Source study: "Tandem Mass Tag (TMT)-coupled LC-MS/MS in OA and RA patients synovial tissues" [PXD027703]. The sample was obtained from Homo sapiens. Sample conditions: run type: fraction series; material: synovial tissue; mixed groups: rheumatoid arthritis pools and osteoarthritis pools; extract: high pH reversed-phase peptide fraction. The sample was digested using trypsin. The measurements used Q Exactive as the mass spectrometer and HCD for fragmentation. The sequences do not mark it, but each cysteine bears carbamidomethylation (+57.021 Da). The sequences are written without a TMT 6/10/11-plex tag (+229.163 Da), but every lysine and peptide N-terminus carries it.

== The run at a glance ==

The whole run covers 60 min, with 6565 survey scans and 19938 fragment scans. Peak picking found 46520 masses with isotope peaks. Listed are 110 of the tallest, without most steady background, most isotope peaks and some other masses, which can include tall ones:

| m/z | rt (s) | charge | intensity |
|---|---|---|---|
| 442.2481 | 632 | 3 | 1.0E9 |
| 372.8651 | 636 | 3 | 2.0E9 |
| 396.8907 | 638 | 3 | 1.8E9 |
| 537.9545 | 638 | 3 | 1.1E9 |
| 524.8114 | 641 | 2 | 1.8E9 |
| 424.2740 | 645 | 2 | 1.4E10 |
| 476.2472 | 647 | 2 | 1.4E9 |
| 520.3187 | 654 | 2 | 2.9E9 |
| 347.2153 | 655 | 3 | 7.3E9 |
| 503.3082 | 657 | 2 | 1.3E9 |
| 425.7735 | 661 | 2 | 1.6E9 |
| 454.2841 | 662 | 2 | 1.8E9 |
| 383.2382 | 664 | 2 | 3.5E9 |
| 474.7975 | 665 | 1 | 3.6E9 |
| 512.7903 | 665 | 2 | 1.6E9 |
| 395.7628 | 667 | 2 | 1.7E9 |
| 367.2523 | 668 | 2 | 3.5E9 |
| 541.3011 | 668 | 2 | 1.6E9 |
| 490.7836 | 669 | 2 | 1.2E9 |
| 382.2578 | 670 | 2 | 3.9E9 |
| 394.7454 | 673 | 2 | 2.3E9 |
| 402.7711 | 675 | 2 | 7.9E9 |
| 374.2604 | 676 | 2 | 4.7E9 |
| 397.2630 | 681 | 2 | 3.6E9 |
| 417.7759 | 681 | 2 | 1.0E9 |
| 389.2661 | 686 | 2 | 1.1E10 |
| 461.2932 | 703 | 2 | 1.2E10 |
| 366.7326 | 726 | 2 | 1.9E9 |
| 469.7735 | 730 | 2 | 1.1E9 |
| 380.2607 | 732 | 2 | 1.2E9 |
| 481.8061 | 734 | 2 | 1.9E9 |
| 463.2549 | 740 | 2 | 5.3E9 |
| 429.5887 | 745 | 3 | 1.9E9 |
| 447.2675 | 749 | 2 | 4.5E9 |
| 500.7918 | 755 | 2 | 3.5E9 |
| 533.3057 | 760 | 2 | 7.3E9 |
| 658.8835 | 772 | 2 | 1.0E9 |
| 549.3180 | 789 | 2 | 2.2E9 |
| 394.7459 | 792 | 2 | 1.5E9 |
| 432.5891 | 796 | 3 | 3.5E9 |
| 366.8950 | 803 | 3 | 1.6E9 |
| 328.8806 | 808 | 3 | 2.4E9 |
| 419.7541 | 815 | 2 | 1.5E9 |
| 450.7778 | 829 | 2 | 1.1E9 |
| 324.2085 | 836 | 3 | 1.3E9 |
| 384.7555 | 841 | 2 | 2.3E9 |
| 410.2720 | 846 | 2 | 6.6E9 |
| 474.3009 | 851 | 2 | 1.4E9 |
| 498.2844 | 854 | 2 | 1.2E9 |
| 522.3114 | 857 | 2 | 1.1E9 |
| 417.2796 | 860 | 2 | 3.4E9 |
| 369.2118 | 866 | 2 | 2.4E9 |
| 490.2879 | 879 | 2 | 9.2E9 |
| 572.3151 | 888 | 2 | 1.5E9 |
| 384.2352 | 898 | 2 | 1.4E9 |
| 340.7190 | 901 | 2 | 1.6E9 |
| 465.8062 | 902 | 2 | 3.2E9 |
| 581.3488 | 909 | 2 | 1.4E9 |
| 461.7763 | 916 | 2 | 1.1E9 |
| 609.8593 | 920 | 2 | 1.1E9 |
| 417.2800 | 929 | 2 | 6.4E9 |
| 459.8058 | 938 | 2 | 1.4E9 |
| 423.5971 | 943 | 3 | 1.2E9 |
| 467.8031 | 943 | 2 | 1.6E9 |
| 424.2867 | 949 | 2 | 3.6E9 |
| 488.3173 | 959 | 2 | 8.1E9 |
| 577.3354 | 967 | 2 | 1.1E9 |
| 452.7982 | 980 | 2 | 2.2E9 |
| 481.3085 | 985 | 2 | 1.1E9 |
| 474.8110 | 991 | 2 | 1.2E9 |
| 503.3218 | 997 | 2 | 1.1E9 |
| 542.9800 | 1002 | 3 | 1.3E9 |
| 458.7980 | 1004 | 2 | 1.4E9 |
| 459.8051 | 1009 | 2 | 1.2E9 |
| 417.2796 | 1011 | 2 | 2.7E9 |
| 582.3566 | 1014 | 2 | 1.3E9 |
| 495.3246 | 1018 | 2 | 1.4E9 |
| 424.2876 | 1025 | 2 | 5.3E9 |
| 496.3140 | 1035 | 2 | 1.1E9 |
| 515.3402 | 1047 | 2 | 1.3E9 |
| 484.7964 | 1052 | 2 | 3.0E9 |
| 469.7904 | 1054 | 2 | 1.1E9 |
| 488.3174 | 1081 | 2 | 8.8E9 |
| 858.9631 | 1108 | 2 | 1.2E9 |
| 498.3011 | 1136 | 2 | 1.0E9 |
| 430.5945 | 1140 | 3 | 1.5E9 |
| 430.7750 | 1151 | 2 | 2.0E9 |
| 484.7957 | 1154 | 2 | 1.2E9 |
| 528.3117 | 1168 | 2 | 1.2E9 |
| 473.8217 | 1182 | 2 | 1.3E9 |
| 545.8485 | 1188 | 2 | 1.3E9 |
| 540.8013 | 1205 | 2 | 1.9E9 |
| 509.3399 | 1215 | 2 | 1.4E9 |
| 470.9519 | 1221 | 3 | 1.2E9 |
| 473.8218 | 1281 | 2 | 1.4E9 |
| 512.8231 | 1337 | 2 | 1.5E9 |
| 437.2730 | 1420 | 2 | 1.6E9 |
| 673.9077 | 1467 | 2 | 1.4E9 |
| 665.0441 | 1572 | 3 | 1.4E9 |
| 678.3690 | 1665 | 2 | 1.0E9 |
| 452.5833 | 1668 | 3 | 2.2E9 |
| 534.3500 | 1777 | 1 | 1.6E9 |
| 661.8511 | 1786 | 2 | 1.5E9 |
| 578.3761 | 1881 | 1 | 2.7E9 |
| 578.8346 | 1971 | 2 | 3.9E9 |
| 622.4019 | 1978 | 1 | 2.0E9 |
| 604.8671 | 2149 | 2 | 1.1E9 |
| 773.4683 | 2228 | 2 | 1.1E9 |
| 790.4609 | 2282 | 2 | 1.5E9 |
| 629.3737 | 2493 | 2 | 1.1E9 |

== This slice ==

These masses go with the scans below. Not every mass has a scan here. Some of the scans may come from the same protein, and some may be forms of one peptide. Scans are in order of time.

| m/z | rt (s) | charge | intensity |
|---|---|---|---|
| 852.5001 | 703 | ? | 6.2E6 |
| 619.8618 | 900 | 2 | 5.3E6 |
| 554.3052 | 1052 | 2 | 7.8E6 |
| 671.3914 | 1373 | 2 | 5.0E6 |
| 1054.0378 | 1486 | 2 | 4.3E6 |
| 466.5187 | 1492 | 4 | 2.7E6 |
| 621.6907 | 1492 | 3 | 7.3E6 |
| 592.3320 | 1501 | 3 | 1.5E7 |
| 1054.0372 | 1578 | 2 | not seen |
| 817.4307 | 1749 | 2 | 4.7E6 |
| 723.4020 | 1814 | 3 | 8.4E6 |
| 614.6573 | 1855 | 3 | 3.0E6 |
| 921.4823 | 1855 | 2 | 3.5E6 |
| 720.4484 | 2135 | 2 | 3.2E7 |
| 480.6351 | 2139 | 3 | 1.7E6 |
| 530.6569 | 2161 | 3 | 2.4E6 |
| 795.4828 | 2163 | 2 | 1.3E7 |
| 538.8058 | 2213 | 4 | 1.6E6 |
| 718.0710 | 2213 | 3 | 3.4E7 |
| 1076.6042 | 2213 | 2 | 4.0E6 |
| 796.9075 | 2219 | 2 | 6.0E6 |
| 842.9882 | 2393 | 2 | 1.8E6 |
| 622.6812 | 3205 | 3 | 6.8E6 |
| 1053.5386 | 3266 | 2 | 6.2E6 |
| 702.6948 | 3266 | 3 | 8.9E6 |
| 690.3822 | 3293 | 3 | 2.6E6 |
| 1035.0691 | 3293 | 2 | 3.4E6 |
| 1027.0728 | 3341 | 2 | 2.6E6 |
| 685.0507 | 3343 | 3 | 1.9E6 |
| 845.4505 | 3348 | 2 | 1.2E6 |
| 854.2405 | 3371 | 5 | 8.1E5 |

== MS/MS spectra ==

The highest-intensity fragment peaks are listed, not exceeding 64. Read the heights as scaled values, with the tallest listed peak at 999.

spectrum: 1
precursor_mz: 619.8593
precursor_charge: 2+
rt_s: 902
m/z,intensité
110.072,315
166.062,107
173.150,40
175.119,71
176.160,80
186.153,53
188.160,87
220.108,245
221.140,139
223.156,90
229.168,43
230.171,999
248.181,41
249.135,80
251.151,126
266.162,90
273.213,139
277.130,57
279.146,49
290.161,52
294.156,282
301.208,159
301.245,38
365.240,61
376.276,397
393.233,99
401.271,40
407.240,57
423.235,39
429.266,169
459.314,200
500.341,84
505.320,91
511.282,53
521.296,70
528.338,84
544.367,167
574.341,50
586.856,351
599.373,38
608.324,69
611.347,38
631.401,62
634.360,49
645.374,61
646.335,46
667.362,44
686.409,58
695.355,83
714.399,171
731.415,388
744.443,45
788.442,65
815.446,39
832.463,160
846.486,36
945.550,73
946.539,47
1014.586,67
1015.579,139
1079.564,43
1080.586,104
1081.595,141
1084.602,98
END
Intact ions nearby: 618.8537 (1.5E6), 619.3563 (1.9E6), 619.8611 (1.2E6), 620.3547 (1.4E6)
Rank 1: YQSSPAK
Estimated probability: 65%
Alternative assignments: anything else (35%)
Ion assignments: {"intact tag": 230.171, "a1": 365.240, "y1": 376.276, "b1": 393.233, "b2": 521.296, "y3": 544.367, "b3": 608.324, "p-NH3^2": 611.347, "y4": 631.401, "a4": 667.362, "b4": 695.355, "y6": 846.486}

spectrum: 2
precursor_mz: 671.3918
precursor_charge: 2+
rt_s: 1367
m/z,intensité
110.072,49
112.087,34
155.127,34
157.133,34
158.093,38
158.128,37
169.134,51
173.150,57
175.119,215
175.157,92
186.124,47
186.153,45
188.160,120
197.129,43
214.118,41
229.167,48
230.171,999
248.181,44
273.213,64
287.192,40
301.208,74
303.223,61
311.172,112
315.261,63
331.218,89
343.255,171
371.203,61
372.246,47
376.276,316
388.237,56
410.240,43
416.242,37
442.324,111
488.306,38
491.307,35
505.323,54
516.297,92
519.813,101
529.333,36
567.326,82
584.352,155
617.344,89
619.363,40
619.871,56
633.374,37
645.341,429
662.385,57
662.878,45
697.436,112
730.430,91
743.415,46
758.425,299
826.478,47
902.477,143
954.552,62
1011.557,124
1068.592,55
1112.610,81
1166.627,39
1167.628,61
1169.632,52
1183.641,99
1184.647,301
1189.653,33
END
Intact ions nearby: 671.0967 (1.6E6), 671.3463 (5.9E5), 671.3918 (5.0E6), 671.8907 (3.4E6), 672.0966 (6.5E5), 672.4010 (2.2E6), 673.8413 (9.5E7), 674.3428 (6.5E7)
Rank 1: TGQEIPVNVR
Estimated probability: 99%
Ion assignments: {"imm(R-NH3)": 112.087, "y1-NH3": 158.093, "y1": 175.119, "intact tag": 230.171, "a1": 303.223, "int PVN": 311.172, "b1": 331.218, "y3-NH3": 371.203, "b2": 388.237, "int PVNV": 410.240, "a3": 488.306, "b3": 516.297, "y5-NH3": 567.326, "y5": 584.352, "a4": 617.344, "b4": 645.341, "p-H2O^2": 662.385, "p-NH3^2": 662.878, "y6": 697.436, "a5": 730.430, "b5": 758.425, "y7": 826.478, "b7": 954.552, "y9": 1011.557, "b8": 1068.592}

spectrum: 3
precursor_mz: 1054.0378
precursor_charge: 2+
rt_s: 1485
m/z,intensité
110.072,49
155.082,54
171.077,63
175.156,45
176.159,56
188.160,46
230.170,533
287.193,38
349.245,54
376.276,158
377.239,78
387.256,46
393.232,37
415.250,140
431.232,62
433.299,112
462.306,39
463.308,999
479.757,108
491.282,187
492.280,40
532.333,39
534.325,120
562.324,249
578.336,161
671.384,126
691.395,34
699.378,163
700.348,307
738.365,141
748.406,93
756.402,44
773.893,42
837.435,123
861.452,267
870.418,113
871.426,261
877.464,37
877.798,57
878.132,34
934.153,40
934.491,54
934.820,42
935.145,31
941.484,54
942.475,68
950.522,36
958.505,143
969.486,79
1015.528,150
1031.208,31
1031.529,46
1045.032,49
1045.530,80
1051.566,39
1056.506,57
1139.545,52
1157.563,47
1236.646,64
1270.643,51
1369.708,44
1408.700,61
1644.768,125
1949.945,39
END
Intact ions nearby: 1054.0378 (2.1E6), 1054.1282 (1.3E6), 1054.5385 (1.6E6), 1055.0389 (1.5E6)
Rank 1: FNAHGDANTIVCN(+0.98)SK
Estimated probability: 99%
Ion assignments: {"imm(H)": 110.072, "intact tag": 230.170, "a1": 349.245, "y1": 376.276, "b1": 377.239, "y2": 463.308, "b2": 491.282, "a3": 534.325, "b3": 562.324, "y3": 578.336, "a4": 671.384, "b4": 699.378, "y4": 738.365, "b5": 756.402, "y5": 837.435, "b6": 871.426, "y6": 950.522, "p-H2O^2": 1045.032, "p-NH3^2": 1045.530, "y7": 1051.566, "b8": 1056.506, "b9-H2O": 1139.545, "b9": 1157.563, "y9": 1236.646, "b10": 1270.643, "b11": 1369.708, "y11": 1408.700, "b13": 1644.768}

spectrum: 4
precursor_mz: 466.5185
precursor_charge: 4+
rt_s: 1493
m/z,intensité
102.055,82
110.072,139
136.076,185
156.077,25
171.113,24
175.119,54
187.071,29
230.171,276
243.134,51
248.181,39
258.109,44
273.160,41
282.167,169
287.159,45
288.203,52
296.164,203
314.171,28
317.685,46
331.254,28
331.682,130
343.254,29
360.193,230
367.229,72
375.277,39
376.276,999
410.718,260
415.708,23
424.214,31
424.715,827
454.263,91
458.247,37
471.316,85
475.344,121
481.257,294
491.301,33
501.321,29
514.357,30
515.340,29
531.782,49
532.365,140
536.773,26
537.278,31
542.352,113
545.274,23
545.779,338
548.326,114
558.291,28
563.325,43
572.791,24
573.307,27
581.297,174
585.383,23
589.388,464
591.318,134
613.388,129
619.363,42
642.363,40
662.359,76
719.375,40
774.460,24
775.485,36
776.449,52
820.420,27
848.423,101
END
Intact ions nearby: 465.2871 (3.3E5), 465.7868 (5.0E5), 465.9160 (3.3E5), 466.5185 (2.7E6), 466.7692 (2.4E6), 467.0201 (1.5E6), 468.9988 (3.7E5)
Rank 1: HSHAGELEALGGVK
Estimated probability: 99%
Ion assignments: {"imm(E)": 102.055, "imm(H)": 110.072, "int LG": 171.113, "int GE": 187.071, "intact tag": 230.171, "int EL": 243.134, "int AGE": 258.109, "b3-H2O^2": 287.159, "b3^2": 296.164, "int LEA": 314.171, "b4^2": 331.682, "b5^2": 360.193, "b1": 367.229, "y1": 376.276, "b6-H2O^2": 415.708, "b6^2": 424.715, "b2": 454.263, "y2": 475.344, "b7^2": 481.257, "y3-H2O": 514.357, "y3-NH3": 515.340, "y3": 532.365, "b8-H2O^2": 536.773, "b8-H2O^2 iso1": 537.278, "b8^2": 545.779, "a3": 563.325, "b3-H2O": 573.307, "b9^2": 581.297, "y4": 589.388, "b3": 591.318, "b4": 662.359, "b5": 719.375, "b6": 848.423}

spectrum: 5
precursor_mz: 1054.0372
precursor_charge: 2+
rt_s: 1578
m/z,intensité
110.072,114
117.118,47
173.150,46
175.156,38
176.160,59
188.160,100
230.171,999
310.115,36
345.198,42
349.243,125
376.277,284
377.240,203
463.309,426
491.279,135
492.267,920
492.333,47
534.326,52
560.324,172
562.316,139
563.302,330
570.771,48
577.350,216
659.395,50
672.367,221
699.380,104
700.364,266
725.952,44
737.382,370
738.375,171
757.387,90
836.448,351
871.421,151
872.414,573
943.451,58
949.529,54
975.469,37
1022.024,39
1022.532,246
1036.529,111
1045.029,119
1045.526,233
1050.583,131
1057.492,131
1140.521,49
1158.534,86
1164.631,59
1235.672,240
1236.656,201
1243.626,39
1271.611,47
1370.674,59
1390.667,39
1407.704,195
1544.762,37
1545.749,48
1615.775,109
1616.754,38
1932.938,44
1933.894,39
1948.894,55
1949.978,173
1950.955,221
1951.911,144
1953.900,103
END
The same precursor as scan 3, but 2 min later. A modification may sit on another residue here, which would move the fragments between the two sites. Recurring here: that scan's b1, y1 and y2.
Rank 1: FN(+0.98)AHGDANTIVCNSK
Estimated probability: 98%
Ion assignments: {"imm(H)": 110.072, "intact tag": 230.171, "int HGD": 310.115, "a1": 349.243, "y1": 376.277, "b1": 377.240, "y2": 463.309, "b2": 492.267, "y3-NH3": 560.324, "b3": 563.302, "b9-H2O^2": 570.771, "y3": 577.350, "a4": 672.367, "b4": 700.364, "y4": 737.382, "b5": 757.387, "y5": 836.448, "b6": 872.414, "b7": 943.451, "y6": 949.529, "p-H2O^2": 1045.029, "p-NH3^2": 1045.526, "y7": 1050.583, "b8": 1057.492, "b9-H2O": 1140.521, "b9": 1158.534, "y8": 1164.631, "y9": 1235.672, "a10": 1243.626, "b10": 1271.611, "b11": 1370.674, "y11-NH3": 1390.667, "y11": 1407.704, "y12": 1544.762, "y13": 1615.775}

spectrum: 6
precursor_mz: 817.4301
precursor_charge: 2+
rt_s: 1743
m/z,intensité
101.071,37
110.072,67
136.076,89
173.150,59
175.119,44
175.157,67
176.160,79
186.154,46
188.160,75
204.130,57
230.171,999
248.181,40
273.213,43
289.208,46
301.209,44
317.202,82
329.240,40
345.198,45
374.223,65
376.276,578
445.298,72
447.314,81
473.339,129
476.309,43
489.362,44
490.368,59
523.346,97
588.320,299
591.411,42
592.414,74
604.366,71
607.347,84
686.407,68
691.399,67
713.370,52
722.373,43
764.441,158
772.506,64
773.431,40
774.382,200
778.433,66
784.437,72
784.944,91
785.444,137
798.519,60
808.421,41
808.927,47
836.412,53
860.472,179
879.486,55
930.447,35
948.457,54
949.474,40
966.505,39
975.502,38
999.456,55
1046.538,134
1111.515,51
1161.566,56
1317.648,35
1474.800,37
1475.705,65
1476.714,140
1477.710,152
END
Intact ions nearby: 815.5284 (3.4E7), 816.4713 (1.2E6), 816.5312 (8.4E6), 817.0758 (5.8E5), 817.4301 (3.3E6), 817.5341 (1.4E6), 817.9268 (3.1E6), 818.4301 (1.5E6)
Rank 1: SGVDADSSYFK
Estimated probability: 99%
Ion assignments: {"imm(Y)": 136.076, "intact tag": 230.171, "a1": 289.208, "b1": 317.202, "b2": 374.223, "y1": 376.276, "a3": 445.298, "y2": 523.346, "b4": 588.320, "y3": 686.407, "y4": 773.431, "b6": 774.382, "p-H2O^2": 808.421, "p-NH3^2": 808.927, "y5": 860.472, "b8-H2O": 930.447, "b8": 948.457, "y6": 975.502, "y7": 1046.538, "b9": 1111.515, "y8": 1161.566, "y10": 1317.648}

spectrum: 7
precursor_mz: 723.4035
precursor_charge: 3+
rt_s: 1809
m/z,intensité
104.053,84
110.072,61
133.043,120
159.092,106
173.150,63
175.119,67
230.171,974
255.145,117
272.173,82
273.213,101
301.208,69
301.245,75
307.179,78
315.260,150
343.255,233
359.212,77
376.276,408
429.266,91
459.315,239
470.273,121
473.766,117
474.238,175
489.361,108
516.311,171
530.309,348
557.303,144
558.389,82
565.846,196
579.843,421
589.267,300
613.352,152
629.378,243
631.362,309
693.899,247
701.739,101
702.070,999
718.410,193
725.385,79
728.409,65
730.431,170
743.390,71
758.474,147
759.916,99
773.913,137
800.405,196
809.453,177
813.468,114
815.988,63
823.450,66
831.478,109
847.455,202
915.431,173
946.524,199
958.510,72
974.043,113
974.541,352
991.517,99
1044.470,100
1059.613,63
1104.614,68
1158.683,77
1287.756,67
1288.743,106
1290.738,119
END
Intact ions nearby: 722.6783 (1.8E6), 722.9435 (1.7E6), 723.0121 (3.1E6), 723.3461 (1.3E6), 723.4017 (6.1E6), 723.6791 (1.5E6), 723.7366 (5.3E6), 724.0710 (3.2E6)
Rank 1: EDDKLVVECVM(+15.99)K
Estimated probability: 99%
Ion assignments: {"imm(M)": 104.053, "imm(C(cam))": 133.043, "intact tag": 230.171, "b1": 359.212, "y1": 376.276, "y2-CH4SO": 459.315, "b4^2": 473.766, "b2": 474.238, "b5^2": 530.309, "b6^2": 579.843, "b3": 589.267, "b7^2": 629.378, "b8^2": 693.899, "p-CH4SO^3": 702.070, "y4-CH4SO": 718.410, "b9^2": 773.913, "b10^2": 823.450, "y5-CH4SO": 847.455, "b4": 946.524, "b5": 1059.613, "b6": 1158.683}

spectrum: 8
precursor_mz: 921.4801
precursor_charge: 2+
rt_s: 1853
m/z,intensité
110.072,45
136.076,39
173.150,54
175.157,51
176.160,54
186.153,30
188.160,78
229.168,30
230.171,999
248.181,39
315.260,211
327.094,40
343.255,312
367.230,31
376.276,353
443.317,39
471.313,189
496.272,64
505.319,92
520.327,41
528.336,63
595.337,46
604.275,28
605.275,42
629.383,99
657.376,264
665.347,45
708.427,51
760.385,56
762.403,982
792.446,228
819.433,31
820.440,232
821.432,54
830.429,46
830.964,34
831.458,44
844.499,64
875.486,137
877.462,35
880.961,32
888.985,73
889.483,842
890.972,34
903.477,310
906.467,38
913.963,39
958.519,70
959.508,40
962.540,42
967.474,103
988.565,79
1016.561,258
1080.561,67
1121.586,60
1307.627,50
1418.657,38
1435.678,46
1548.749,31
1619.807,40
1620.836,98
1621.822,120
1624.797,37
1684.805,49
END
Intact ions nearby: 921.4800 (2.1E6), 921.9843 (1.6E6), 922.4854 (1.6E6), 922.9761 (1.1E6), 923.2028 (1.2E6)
Rank 1: IQGEYM(+15.99)IPCEK
Estimated probability: 99%
Ion assignments: {"imm(Y)": 136.076, "intact tag": 230.171, "a1": 315.260, "b1": 343.255, "y1": 376.276, "a2": 443.317, "b2": 471.313, "y2": 505.319, "b3": 528.336, "a4": 629.383, "b4": 657.376, "y3": 665.347, "y4": 762.403, "a5": 792.446, "b5": 820.440, "y5": 875.486, "p-CH4SO^2": 889.483, "b6-CH4SO": 903.477, "y6-CH4SO": 958.519, "b6": 967.474, "b7-CH4SO": 1016.561, "b7": 1080.561, "y7-CH4SO": 1121.586}

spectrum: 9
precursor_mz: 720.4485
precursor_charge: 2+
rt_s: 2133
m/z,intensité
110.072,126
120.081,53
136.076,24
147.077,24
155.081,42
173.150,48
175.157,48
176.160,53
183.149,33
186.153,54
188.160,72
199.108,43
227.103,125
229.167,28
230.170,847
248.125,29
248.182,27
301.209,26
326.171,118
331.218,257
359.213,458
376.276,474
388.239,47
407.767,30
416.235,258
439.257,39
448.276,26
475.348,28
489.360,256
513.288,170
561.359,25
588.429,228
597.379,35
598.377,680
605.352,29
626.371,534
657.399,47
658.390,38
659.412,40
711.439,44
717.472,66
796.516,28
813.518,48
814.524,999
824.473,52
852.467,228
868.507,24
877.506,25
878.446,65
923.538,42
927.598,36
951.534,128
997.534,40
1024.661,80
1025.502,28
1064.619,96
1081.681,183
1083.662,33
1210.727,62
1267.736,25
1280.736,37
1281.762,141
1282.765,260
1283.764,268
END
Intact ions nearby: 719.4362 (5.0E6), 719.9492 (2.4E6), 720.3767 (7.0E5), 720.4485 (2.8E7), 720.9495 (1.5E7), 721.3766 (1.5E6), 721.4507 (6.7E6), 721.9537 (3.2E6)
Rank 1: EGPIPEVLK
Estimated probability: 99%
Ion assignments: {"int GP": 155.081, "int PE-CO": 199.108, "int PE": 227.103, "intact tag": 230.170, "int PEV": 326.171, "a1": 331.218, "b1": 359.213, "y1": 376.276, "a2": 388.239, "y5^2": 407.767, "b2": 416.235, "int IPEV": 439.257, "y2": 489.360, "b3": 513.288, "y3": 588.429, "a4": 598.377, "b4": 626.371, "p-H2O^2": 711.439, "y4": 717.472, "y5-H2O": 796.516, "y5": 814.524, "a6": 824.473, "b6": 852.467, "a7": 923.538, "b7": 951.534, "y7": 1024.661, "b8": 1064.619, "y8": 1081.681}

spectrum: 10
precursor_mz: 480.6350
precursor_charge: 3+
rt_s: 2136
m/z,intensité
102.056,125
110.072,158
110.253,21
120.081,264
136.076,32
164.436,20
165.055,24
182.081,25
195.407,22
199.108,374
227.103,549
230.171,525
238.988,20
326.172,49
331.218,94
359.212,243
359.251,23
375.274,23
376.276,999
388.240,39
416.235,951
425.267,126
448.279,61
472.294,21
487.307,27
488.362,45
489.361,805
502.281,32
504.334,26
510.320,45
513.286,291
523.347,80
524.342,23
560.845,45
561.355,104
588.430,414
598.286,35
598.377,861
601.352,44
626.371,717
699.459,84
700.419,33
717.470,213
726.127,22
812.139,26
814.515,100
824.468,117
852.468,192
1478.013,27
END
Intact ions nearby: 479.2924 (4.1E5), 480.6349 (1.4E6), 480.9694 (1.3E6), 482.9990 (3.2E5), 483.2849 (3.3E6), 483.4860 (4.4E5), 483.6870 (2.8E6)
The same neutral mass as scan 9, in a different charge state and at about the same time. The peaks in common include scan 9's b2, b3, b4, b6, y1, y2, y3 and y4.
Rank 1: EGPIPEVLK
Estimated probability: 99%
Ion assignments: {"imm(E)": 102.056, "int PE-CO": 199.108, "int PE": 227.103, "intact tag": 230.171, "int PEV": 326.172, "a1": 331.218, "b1": 359.212, "y1-NH3": 359.251, "y1": 376.276, "a2": 388.240, "b2": 416.235, "y2": 489.361, "b3": 513.286, "y3": 588.430, "a4": 598.377, "b4": 626.371, "y4-H2O": 699.459, "y4": 717.470, "a6": 824.468, "b6": 852.468}

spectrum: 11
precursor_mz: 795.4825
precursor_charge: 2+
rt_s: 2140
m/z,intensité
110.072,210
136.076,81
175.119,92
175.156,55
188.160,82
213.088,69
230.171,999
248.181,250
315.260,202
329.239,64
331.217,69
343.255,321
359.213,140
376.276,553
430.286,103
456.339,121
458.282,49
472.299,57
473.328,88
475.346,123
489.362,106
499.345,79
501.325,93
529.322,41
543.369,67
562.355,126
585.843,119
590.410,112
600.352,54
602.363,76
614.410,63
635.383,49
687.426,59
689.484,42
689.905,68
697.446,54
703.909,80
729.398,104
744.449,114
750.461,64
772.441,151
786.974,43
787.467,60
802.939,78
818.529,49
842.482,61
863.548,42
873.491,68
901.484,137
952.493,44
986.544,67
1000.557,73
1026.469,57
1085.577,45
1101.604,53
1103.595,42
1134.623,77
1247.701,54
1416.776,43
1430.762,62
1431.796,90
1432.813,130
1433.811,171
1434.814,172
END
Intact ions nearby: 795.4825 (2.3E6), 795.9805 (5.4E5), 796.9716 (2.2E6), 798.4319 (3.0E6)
Rank 1: LLSNDEVTIK
Estimated probability: 99%
Ion assignments: {"intact tag": 230.171, "a1": 315.260, "b1": 343.255, "y1": 376.276, "b2": 456.339, "y2": 489.362, "b3": 543.369, "y3": 590.410, "y4": 689.484, "a5": 744.449, "b5": 772.441, "p-NH3^2": 786.974, "y5": 818.529, "a6": 873.491, "b6": 901.484, "b7": 1000.557, "b8": 1101.604, "y8": 1134.623, "y9": 1247.701}

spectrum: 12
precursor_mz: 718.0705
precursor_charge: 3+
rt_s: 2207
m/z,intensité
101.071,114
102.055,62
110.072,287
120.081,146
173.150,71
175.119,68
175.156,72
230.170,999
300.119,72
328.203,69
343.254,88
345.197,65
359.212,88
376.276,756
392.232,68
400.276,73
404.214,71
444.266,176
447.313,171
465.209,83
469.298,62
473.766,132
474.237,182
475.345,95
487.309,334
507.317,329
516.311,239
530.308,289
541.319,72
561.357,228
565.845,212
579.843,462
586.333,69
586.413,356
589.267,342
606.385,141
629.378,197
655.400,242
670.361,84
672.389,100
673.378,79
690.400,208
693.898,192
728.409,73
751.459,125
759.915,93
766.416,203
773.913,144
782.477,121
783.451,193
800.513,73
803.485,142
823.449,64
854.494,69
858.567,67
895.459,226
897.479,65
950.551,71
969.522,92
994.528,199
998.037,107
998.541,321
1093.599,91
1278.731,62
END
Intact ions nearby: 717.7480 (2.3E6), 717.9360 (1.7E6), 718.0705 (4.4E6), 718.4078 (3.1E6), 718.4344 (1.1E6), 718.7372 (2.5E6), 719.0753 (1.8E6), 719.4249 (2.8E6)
Against scan 7, this peptide measures about 16.00 Da lighter. Shared peaks include scan 7's b4^2, b5^2, b6^2, b7^2, b8^2, b9^2, b10^2 and y1.
Rank 1: EDDKLVVECVMK
Estimated probability: 99%
Ion assignments: {"imm(E)": 102.055, "intact tag": 230.170, "b1": 359.212, "y1": 376.276, "b4^2": 473.766, "b2": 474.237, "y2": 507.317, "b5^2": 530.308, "b6^2": 579.843, "b3": 589.267, "y3": 606.385, "b7^2": 629.378, "b8^2": 693.898, "y4": 766.416, "b9^2": 773.913, "y9^2": 782.477, "b10^2": 823.449, "y5": 895.459, "y6": 994.528, "y7": 1093.599}

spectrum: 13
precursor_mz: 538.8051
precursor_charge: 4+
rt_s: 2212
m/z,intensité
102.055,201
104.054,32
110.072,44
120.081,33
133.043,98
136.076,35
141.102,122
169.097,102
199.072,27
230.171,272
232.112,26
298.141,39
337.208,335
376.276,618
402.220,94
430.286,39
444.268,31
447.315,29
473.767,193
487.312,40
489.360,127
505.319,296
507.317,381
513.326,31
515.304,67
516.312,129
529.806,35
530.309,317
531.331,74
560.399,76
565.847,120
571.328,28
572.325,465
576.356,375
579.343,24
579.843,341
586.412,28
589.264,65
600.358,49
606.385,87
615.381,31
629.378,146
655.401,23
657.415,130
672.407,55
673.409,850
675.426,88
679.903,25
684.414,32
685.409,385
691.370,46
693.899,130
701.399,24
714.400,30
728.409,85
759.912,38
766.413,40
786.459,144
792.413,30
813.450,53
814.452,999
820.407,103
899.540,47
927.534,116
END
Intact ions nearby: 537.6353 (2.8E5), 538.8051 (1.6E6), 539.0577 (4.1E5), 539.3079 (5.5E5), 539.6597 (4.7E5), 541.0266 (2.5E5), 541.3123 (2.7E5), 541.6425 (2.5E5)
The same neutral mass as scan 12, at another charge and at about the same time. The peaks in common include that scan's b5^2, b6^2, b7^2, b8^2, y1, y2, y3 and y4.
Rank 1: EDDKLVVECVMK
Estimated probability: 99%
Ion assignments: {"imm(E)": 102.055, "imm(M)": 104.054, "imm(C(cam))": 133.043, "intact tag": 230.171, "y1": 376.276, "b4^2": 473.767, "y2": 507.317, "b5^2": 530.309, "b6-NH3^2": 571.328, "b6^2": 579.843, "b3": 589.264, "y3": 606.385, "b7^2": 629.378, "b8^2": 693.899, "y4": 766.413}

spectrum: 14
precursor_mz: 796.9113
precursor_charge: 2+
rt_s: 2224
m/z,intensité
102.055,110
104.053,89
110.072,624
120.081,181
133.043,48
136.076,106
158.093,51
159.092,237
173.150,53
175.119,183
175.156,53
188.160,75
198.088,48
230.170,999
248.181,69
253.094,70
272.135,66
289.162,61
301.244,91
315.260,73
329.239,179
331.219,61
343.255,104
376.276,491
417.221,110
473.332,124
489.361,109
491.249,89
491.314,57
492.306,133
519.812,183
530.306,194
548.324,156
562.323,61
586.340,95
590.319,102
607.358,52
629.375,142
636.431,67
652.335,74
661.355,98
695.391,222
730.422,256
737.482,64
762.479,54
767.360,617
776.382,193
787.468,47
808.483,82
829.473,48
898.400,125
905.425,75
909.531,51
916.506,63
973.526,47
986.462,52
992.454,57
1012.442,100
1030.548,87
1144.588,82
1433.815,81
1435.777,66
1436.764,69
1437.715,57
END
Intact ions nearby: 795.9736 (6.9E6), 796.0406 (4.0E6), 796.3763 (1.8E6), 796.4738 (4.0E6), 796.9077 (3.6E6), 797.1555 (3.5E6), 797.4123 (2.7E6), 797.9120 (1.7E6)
Rank 1: IWASEDGRCIR picked at isotope +1
Estimated probability: 80%
Alternative assignments: anything else (20%)
Ion assignments: {"imm(E)": 102.055, "imm(C(cam))": 133.043, "y1-NH3": 158.093, "imm(W)": 159.092, "y1": 175.119, "intact tag": 230.170, "a1": 315.260, "b1": 343.255, "y5": 661.355, "y6": 776.382, "y7": 905.425, "y8": 992.454, "b8": 1144.588}

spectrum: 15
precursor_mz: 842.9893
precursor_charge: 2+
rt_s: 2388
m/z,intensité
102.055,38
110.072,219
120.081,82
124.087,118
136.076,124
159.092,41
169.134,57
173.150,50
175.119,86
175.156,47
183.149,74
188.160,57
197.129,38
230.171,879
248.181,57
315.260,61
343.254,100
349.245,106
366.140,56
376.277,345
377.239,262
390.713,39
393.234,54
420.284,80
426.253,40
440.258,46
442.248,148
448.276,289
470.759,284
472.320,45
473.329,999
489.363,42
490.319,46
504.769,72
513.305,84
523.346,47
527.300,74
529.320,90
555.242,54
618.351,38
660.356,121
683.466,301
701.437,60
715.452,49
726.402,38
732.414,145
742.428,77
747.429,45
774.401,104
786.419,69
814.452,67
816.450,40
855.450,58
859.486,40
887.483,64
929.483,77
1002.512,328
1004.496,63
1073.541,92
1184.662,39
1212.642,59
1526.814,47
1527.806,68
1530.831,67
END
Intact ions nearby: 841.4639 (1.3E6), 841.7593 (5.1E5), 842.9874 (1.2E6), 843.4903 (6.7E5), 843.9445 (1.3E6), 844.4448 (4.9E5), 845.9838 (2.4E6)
Rank 1: FAPDNLDPIPK
Estimated probability: 99%
Ion assignments: {"imm(F)": 120.081, "intact tag": 230.171, "a1": 349.245, "y1": 376.277, "b1": 377.239, "a2": 420.284, "b2": 448.276, "y2": 473.329, "int PDNLD": 555.242, "b4": 660.356, "y4": 683.466, "b5": 774.401, "a6": 859.486, "b6": 887.483, "b7": 1002.512, "b9": 1212.642}

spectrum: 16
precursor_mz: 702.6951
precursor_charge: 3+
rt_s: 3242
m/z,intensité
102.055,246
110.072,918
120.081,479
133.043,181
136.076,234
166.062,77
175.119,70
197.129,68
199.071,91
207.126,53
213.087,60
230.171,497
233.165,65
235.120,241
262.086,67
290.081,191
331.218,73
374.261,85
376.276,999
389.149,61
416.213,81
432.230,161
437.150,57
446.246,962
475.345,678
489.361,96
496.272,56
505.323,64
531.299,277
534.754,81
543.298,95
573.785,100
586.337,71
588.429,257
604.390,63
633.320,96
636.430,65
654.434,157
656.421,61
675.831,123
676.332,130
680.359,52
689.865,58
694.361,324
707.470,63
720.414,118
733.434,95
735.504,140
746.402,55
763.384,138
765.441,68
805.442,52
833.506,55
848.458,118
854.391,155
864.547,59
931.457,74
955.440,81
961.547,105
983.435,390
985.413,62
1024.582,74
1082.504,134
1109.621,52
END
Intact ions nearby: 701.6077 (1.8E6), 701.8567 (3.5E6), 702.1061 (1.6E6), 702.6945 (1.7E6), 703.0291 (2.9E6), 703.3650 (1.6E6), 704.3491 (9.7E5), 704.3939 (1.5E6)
Rank 1: SDVYCEVCEFLVK
Estimated probability: 99%
Ion assignments: {"imm(E)": 102.055, "imm(F)": 120.081, "imm(C(cam))": 133.043, "imm(Y)": 136.076, "intact tag": 230.171, "y1": 376.276, "int CEV": 389.149, "b2": 432.230, "int CEF": 437.150, "y2": 475.345, "b3": 531.299, "y3": 588.429, "b4": 694.361, "y4": 735.504, "b5": 854.391, "y5": 864.547, "a6": 955.440, "b6": 983.435, "b7": 1082.504}
Probable second peptide in the scan: TDPHLCDFLETHFLDEEVK (4+), giving b2 446.246, b3 543.298, y3 604.390, b4 680.359, y4 733.434, y5 848.458, y6 961.547

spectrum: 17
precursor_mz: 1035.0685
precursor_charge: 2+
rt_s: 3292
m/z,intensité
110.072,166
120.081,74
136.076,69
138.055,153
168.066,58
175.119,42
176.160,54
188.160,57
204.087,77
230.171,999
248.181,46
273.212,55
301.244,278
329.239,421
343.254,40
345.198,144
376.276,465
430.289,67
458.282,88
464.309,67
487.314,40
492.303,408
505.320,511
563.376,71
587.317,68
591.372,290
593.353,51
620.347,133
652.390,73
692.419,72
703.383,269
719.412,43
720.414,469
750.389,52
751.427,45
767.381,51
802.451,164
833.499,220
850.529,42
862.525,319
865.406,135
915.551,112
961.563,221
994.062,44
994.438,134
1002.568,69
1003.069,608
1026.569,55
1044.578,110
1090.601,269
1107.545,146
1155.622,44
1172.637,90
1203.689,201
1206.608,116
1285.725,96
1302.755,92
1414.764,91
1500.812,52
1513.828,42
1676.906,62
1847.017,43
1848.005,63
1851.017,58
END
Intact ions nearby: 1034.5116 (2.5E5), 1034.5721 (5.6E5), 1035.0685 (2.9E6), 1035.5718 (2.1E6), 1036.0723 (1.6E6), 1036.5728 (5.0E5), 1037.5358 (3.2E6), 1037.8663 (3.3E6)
Rank 1: VYVELQELVM(+15.99)DEK
Estimated probability: 99%
Ion assignments: {"imm(Y)": 136.076, "intact tag": 230.171, "a1": 301.244, "b1": 329.239, "y1": 376.276, "a2": 464.309, "y2-H2O": 487.314, "b2": 492.303, "y2": 505.320, "a3": 563.376, "b3": 591.372, "y3": 620.347, "a4": 692.419, "y4-CH4SO": 703.383, "b4": 720.414, "y4": 767.381, "y5-CH4SO": 802.451, "b5": 833.499, "b6": 961.563, "p-CH4SO^2": 1003.069, "y7-CH4SO": 1044.578, "b7": 1090.601, "y8-CH4SO": 1172.637, "b8": 1203.689, "b9-NH3": 1285.725, "b9": 1302.755, "y10-CH4SO": 1414.764, "b11-CH4SO": 1500.812, "y11-CH4SO": 1513.828, "y12-CH4SO": 1676.906}

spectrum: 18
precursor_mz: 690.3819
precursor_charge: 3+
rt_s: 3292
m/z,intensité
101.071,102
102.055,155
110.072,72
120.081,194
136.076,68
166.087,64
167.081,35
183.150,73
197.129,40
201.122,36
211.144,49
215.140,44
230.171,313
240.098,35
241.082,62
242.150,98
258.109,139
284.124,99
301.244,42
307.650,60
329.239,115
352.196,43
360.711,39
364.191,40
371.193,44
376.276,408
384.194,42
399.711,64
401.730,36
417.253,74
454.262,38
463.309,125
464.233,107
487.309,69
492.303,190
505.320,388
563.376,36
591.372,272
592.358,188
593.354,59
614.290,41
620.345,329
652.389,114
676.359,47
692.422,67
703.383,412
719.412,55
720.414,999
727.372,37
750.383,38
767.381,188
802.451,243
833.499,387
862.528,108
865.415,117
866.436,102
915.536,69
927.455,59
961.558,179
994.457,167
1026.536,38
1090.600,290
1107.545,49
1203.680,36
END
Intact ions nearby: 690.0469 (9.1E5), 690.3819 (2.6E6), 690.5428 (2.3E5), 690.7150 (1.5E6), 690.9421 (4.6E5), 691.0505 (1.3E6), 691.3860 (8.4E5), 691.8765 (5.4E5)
The same neutral mass as scan 17, at another charge and at about the same time. The peaks in common include that scan's b5, b6, b7, b8, y1, y2, y3 and y4.
Rank 1: VYVELQELVM(+15.99)DEK
Estimated probability: 99%
Ion assignments: {"imm(Q)": 101.071, "imm(E)": 102.055, "imm(Y)": 136.076, "intact tag": 230.171, "int QE-H2O": 240.098, "int LQ": 242.150, "int QE": 258.109, "a1": 301.244, "b1": 329.239, "y4-CH4SO^2": 352.196, "int ELQ": 371.193, "y1": 376.276, "y4^2": 384.194, "y2-H2O": 487.309, "b2": 492.303, "y2": 505.320, "a3": 563.376, "b3": 591.372, "y3": 620.345, "a4": 692.422, "y4-CH4SO": 703.383, "b4": 720.414, "y4": 767.381, "y5-CH4SO": 802.451, "b5": 833.499, "y6-CH4SO": 915.536, "b6": 961.558, "b7": 1090.600, "b8": 1203.680}

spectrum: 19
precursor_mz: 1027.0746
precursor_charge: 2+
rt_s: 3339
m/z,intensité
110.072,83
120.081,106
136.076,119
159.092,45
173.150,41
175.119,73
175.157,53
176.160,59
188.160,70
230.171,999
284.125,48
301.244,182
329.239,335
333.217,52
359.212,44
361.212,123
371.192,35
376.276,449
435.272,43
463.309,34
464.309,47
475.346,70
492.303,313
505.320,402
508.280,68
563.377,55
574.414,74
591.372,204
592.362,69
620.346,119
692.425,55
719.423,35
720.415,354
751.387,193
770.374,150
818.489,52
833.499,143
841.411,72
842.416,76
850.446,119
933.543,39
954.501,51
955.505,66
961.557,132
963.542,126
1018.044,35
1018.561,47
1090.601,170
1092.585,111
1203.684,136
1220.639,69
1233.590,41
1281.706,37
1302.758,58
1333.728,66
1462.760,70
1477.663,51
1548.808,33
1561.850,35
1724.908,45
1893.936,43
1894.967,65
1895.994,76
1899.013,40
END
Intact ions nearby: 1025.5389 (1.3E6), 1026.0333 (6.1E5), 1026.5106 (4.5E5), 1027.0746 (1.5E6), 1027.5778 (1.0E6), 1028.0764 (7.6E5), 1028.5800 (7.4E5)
Relative to scan 17, the neutral mass is about 15.99 Da lighter. Shared peaks include that scan's b5, b6, b7, b8, b9, y1, y2 and y3. Shifted by that mass: that scan's y4 to 751.387.
Rank 1: VYVELQELVMDEK
Estimated probability: 99%
Ion assignments: {"imm(Y)": 136.076, "intact tag": 230.171, "a1": 301.244, "b1": 329.239, "int ELQ": 371.192, "y1": 376.276, "a2": 464.309, "b2": 492.303, "y2": 505.320, "a3": 563.377, "b3": 591.372, "y3": 620.346, "a4": 692.425, "b4": 720.415, "y4": 751.387, "b5": 833.499, "b6": 961.557, "y6": 963.542, "p-NH3^2": 1018.561, "b7": 1090.601, "y7": 1092.585, "b8": 1203.684, "y8": 1220.639, "b9": 1302.758, "y9": 1333.728, "y10": 1462.760, "b11": 1548.808, "y11": 1561.850, "y12": 1724.908}

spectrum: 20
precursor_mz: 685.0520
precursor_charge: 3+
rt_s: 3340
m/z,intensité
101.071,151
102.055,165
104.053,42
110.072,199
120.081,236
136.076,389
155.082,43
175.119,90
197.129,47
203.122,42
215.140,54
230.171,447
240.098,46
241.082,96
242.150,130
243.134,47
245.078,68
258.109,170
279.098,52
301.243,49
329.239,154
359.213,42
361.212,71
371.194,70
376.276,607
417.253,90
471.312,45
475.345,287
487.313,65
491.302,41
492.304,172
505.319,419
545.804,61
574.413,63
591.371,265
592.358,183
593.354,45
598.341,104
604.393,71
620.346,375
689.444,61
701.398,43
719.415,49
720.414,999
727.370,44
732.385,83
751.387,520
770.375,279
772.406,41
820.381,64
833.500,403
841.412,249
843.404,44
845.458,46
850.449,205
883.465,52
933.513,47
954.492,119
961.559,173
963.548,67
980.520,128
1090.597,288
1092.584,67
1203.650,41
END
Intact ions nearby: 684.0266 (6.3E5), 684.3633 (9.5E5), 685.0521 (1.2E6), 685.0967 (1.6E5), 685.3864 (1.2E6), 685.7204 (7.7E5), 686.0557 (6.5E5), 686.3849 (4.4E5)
The same neutral mass as scan 19, in a different charge state and at about the same time. The peaks in common include scan 19's b6, b7, y1, y2, y3, y4, y6 and y7.
Rank 1: VYVELQELVMDEK
Estimated probability: 99%
Ion assignments: {"imm(Q)": 101.071, "imm(E)": 102.055, "imm(M)": 104.053, "imm(Y)": 136.076, "int EL-CO": 215.140, "intact tag": 230.171, "int QE-H2O": 240.098, "int LQ": 242.150, "int EL": 243.134, "int DE": 245.078, "int QE": 258.109, "a1": 301.243, "b1": 329.239, "int ELQ": 371.194, "y1": 376.276, "y2-H2O": 487.313, "b2": 492.304, "y2": 505.319, "b3": 591.371, "y3": 620.346, "b4": 720.414, "y4": 751.387, "b5": 833.500, "y5": 850.449, "b6": 961.559, "y6": 963.548, "b7": 1090.597, "y7": 1092.584}

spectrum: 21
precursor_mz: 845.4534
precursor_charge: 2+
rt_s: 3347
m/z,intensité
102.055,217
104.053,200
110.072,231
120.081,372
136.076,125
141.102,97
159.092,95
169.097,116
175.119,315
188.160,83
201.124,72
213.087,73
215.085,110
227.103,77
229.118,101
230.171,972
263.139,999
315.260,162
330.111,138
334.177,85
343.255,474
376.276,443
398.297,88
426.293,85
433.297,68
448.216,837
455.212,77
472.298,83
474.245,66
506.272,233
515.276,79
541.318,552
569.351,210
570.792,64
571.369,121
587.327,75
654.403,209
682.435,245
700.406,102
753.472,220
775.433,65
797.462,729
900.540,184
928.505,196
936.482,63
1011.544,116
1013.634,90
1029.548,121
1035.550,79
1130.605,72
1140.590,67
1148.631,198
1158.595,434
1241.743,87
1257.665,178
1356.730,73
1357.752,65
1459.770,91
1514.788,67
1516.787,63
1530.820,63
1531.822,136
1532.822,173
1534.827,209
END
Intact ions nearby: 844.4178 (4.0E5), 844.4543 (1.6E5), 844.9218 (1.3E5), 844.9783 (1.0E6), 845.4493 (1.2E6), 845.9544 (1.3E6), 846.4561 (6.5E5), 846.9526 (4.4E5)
Rank 1: IPELDMTEVVAPF
Estimated probability: 99%
Ion assignments: {"imm(E)": 102.055, "imm(M)": 104.053, "imm(F)": 120.081, "intact tag": 230.171, "y2": 263.139, "a1": 315.260, "y3": 334.177, "b1": 343.255, "int PELD": 455.212, "b3": 569.351, "b4": 682.435, "b5": 797.462, "b6": 928.505, "b7-H2O": 1011.544, "b7": 1029.548, "a8": 1130.605, "b8-H2O": 1140.590, "b8": 1158.595, "b9": 1257.665, "b10": 1356.730}

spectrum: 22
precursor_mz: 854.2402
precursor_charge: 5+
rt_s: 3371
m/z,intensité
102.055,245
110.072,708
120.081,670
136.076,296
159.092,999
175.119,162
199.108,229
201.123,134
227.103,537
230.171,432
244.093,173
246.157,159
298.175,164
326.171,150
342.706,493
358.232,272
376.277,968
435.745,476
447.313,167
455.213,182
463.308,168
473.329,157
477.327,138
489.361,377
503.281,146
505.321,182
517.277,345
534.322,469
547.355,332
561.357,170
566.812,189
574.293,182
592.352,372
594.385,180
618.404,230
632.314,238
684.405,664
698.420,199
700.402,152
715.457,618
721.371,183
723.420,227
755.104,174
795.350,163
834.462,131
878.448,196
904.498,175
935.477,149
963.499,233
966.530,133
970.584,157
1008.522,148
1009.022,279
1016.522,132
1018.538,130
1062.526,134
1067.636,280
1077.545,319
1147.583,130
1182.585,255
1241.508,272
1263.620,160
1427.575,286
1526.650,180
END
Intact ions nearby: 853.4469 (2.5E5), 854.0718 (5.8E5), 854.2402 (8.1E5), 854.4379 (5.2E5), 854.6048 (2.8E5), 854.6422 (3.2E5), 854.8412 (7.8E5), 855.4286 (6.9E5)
Rank 1: DFQTLENWMLQTLNEEPVTPEPEVEPPSAPELK picked at isotope +1
Estimated probability: 85%
Alternative assignments: anything else (15%)
Ion assignments: {"imm(E)": 102.055, "imm(F)": 120.081, "imm(W)": 159.092, "intact tag": 230.171, "int PVT": 298.175, "int EPV": 326.171, "y4^2": 358.232, "y1": 376.277, "int EEPV": 455.213, "y2": 489.361, "y8^2": 534.322, "y3": 618.404, "y4-NH3": 698.420, "y4": 715.457, "b4": 721.371, "b5": 834.462, "b6": 963.499, "y7": 970.584, "y8": 1067.636, "b7": 1077.545, "b8": 1263.620}

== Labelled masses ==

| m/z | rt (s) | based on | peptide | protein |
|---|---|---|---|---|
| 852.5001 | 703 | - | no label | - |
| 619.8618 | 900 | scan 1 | YQSSPAK (uncertain) | SLC4A1, if the peptide is right |
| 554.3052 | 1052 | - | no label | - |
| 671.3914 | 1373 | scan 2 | TGQEIPVNVR | CNDP2 |
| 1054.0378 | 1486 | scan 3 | FNAHGDANTIVCN(+0.98)SK | LGALS1 |
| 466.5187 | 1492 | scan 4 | HSHAGELEALGGVK | SLC4A1 |
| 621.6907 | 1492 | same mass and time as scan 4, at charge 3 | HSHAGELEALGGVK | SLC4A1 |
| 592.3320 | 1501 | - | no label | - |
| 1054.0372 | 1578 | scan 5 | FN(+0.98)AHGDANTIVCNSK | LGALS1 |
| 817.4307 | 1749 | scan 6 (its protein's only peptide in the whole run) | SGVDADSSYFK | DHRS7 (rests on one peptide) |
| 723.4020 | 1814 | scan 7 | EDDKLVVECVM(+15.99)K | FABP4 |
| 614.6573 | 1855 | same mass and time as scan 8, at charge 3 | IQGEYM(+15.99)IPCEK | CTSD |
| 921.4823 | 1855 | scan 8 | IQGEYM(+15.99)IPCEK | CTSD |
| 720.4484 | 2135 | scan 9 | EGPIPEVLK | CTSD |
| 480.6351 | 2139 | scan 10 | EGPIPEVLK | CTSD |
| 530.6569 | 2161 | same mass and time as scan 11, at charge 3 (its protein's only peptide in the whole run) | LLSNDEVTIK | TFG (rests on one peptide) |
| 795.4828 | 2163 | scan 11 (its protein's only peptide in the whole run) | LLSNDEVTIK | TFG (rests on one peptide) |
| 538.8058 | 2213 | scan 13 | EDDKLVVECVMK | FABP4 |
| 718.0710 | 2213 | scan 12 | EDDKLVVECVMK | FABP4 |
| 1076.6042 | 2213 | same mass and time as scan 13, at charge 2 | EDDKLVVECVMK | FABP4 |
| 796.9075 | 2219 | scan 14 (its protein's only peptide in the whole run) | IWASEDGRCIR picked at isotope +1 (uncertain) | WDR13, if the peptide is right (rests on one peptide) |
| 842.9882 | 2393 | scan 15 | FAPDNLDPIPK | ITIH2 |
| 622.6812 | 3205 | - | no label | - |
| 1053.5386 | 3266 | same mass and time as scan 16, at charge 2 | SDVYCEVCEFLVK | PSAP |
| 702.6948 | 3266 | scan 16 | SDVYCEVCEFLVK | PSAP |
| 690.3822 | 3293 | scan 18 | VYVELQELVM(+15.99)DEK | SLC4A1 |
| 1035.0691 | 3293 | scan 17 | VYVELQELVM(+15.99)DEK | SLC4A1 |
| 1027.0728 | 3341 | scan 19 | VYVELQELVMDEK | SLC4A1 |
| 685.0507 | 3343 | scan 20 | VYVELQELVMDEK | SLC4A1 |
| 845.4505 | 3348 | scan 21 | IPELDMTEVVAPF | PSAP |
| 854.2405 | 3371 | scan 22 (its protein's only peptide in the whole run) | DFQTLENWMLQTLNEEPVTPEPEVEPPSAPELK picked at isotope +1 | TXNDC5 (rests on one peptide) |

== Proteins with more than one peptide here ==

- Scans 4, 17, 18, 19 and 20: 2 peptides of Band 3 anion transport protein (SLC4A1, P02730). These scans cover residues 57-69 and 161-174 of its 911 residues. Scan 1 may belong here too.
- Scans 8, 9 and 10: 2 peptides of Cathepsin D (CTSD, P07339). These scans cover residues 64-72 and 321-331 of its 412 residues.
- Scans 16 and 21: 2 peptides of Prosaposin (PSAP, P07602). These scans cover residues 159-171 and 311-323 of its 524 residues.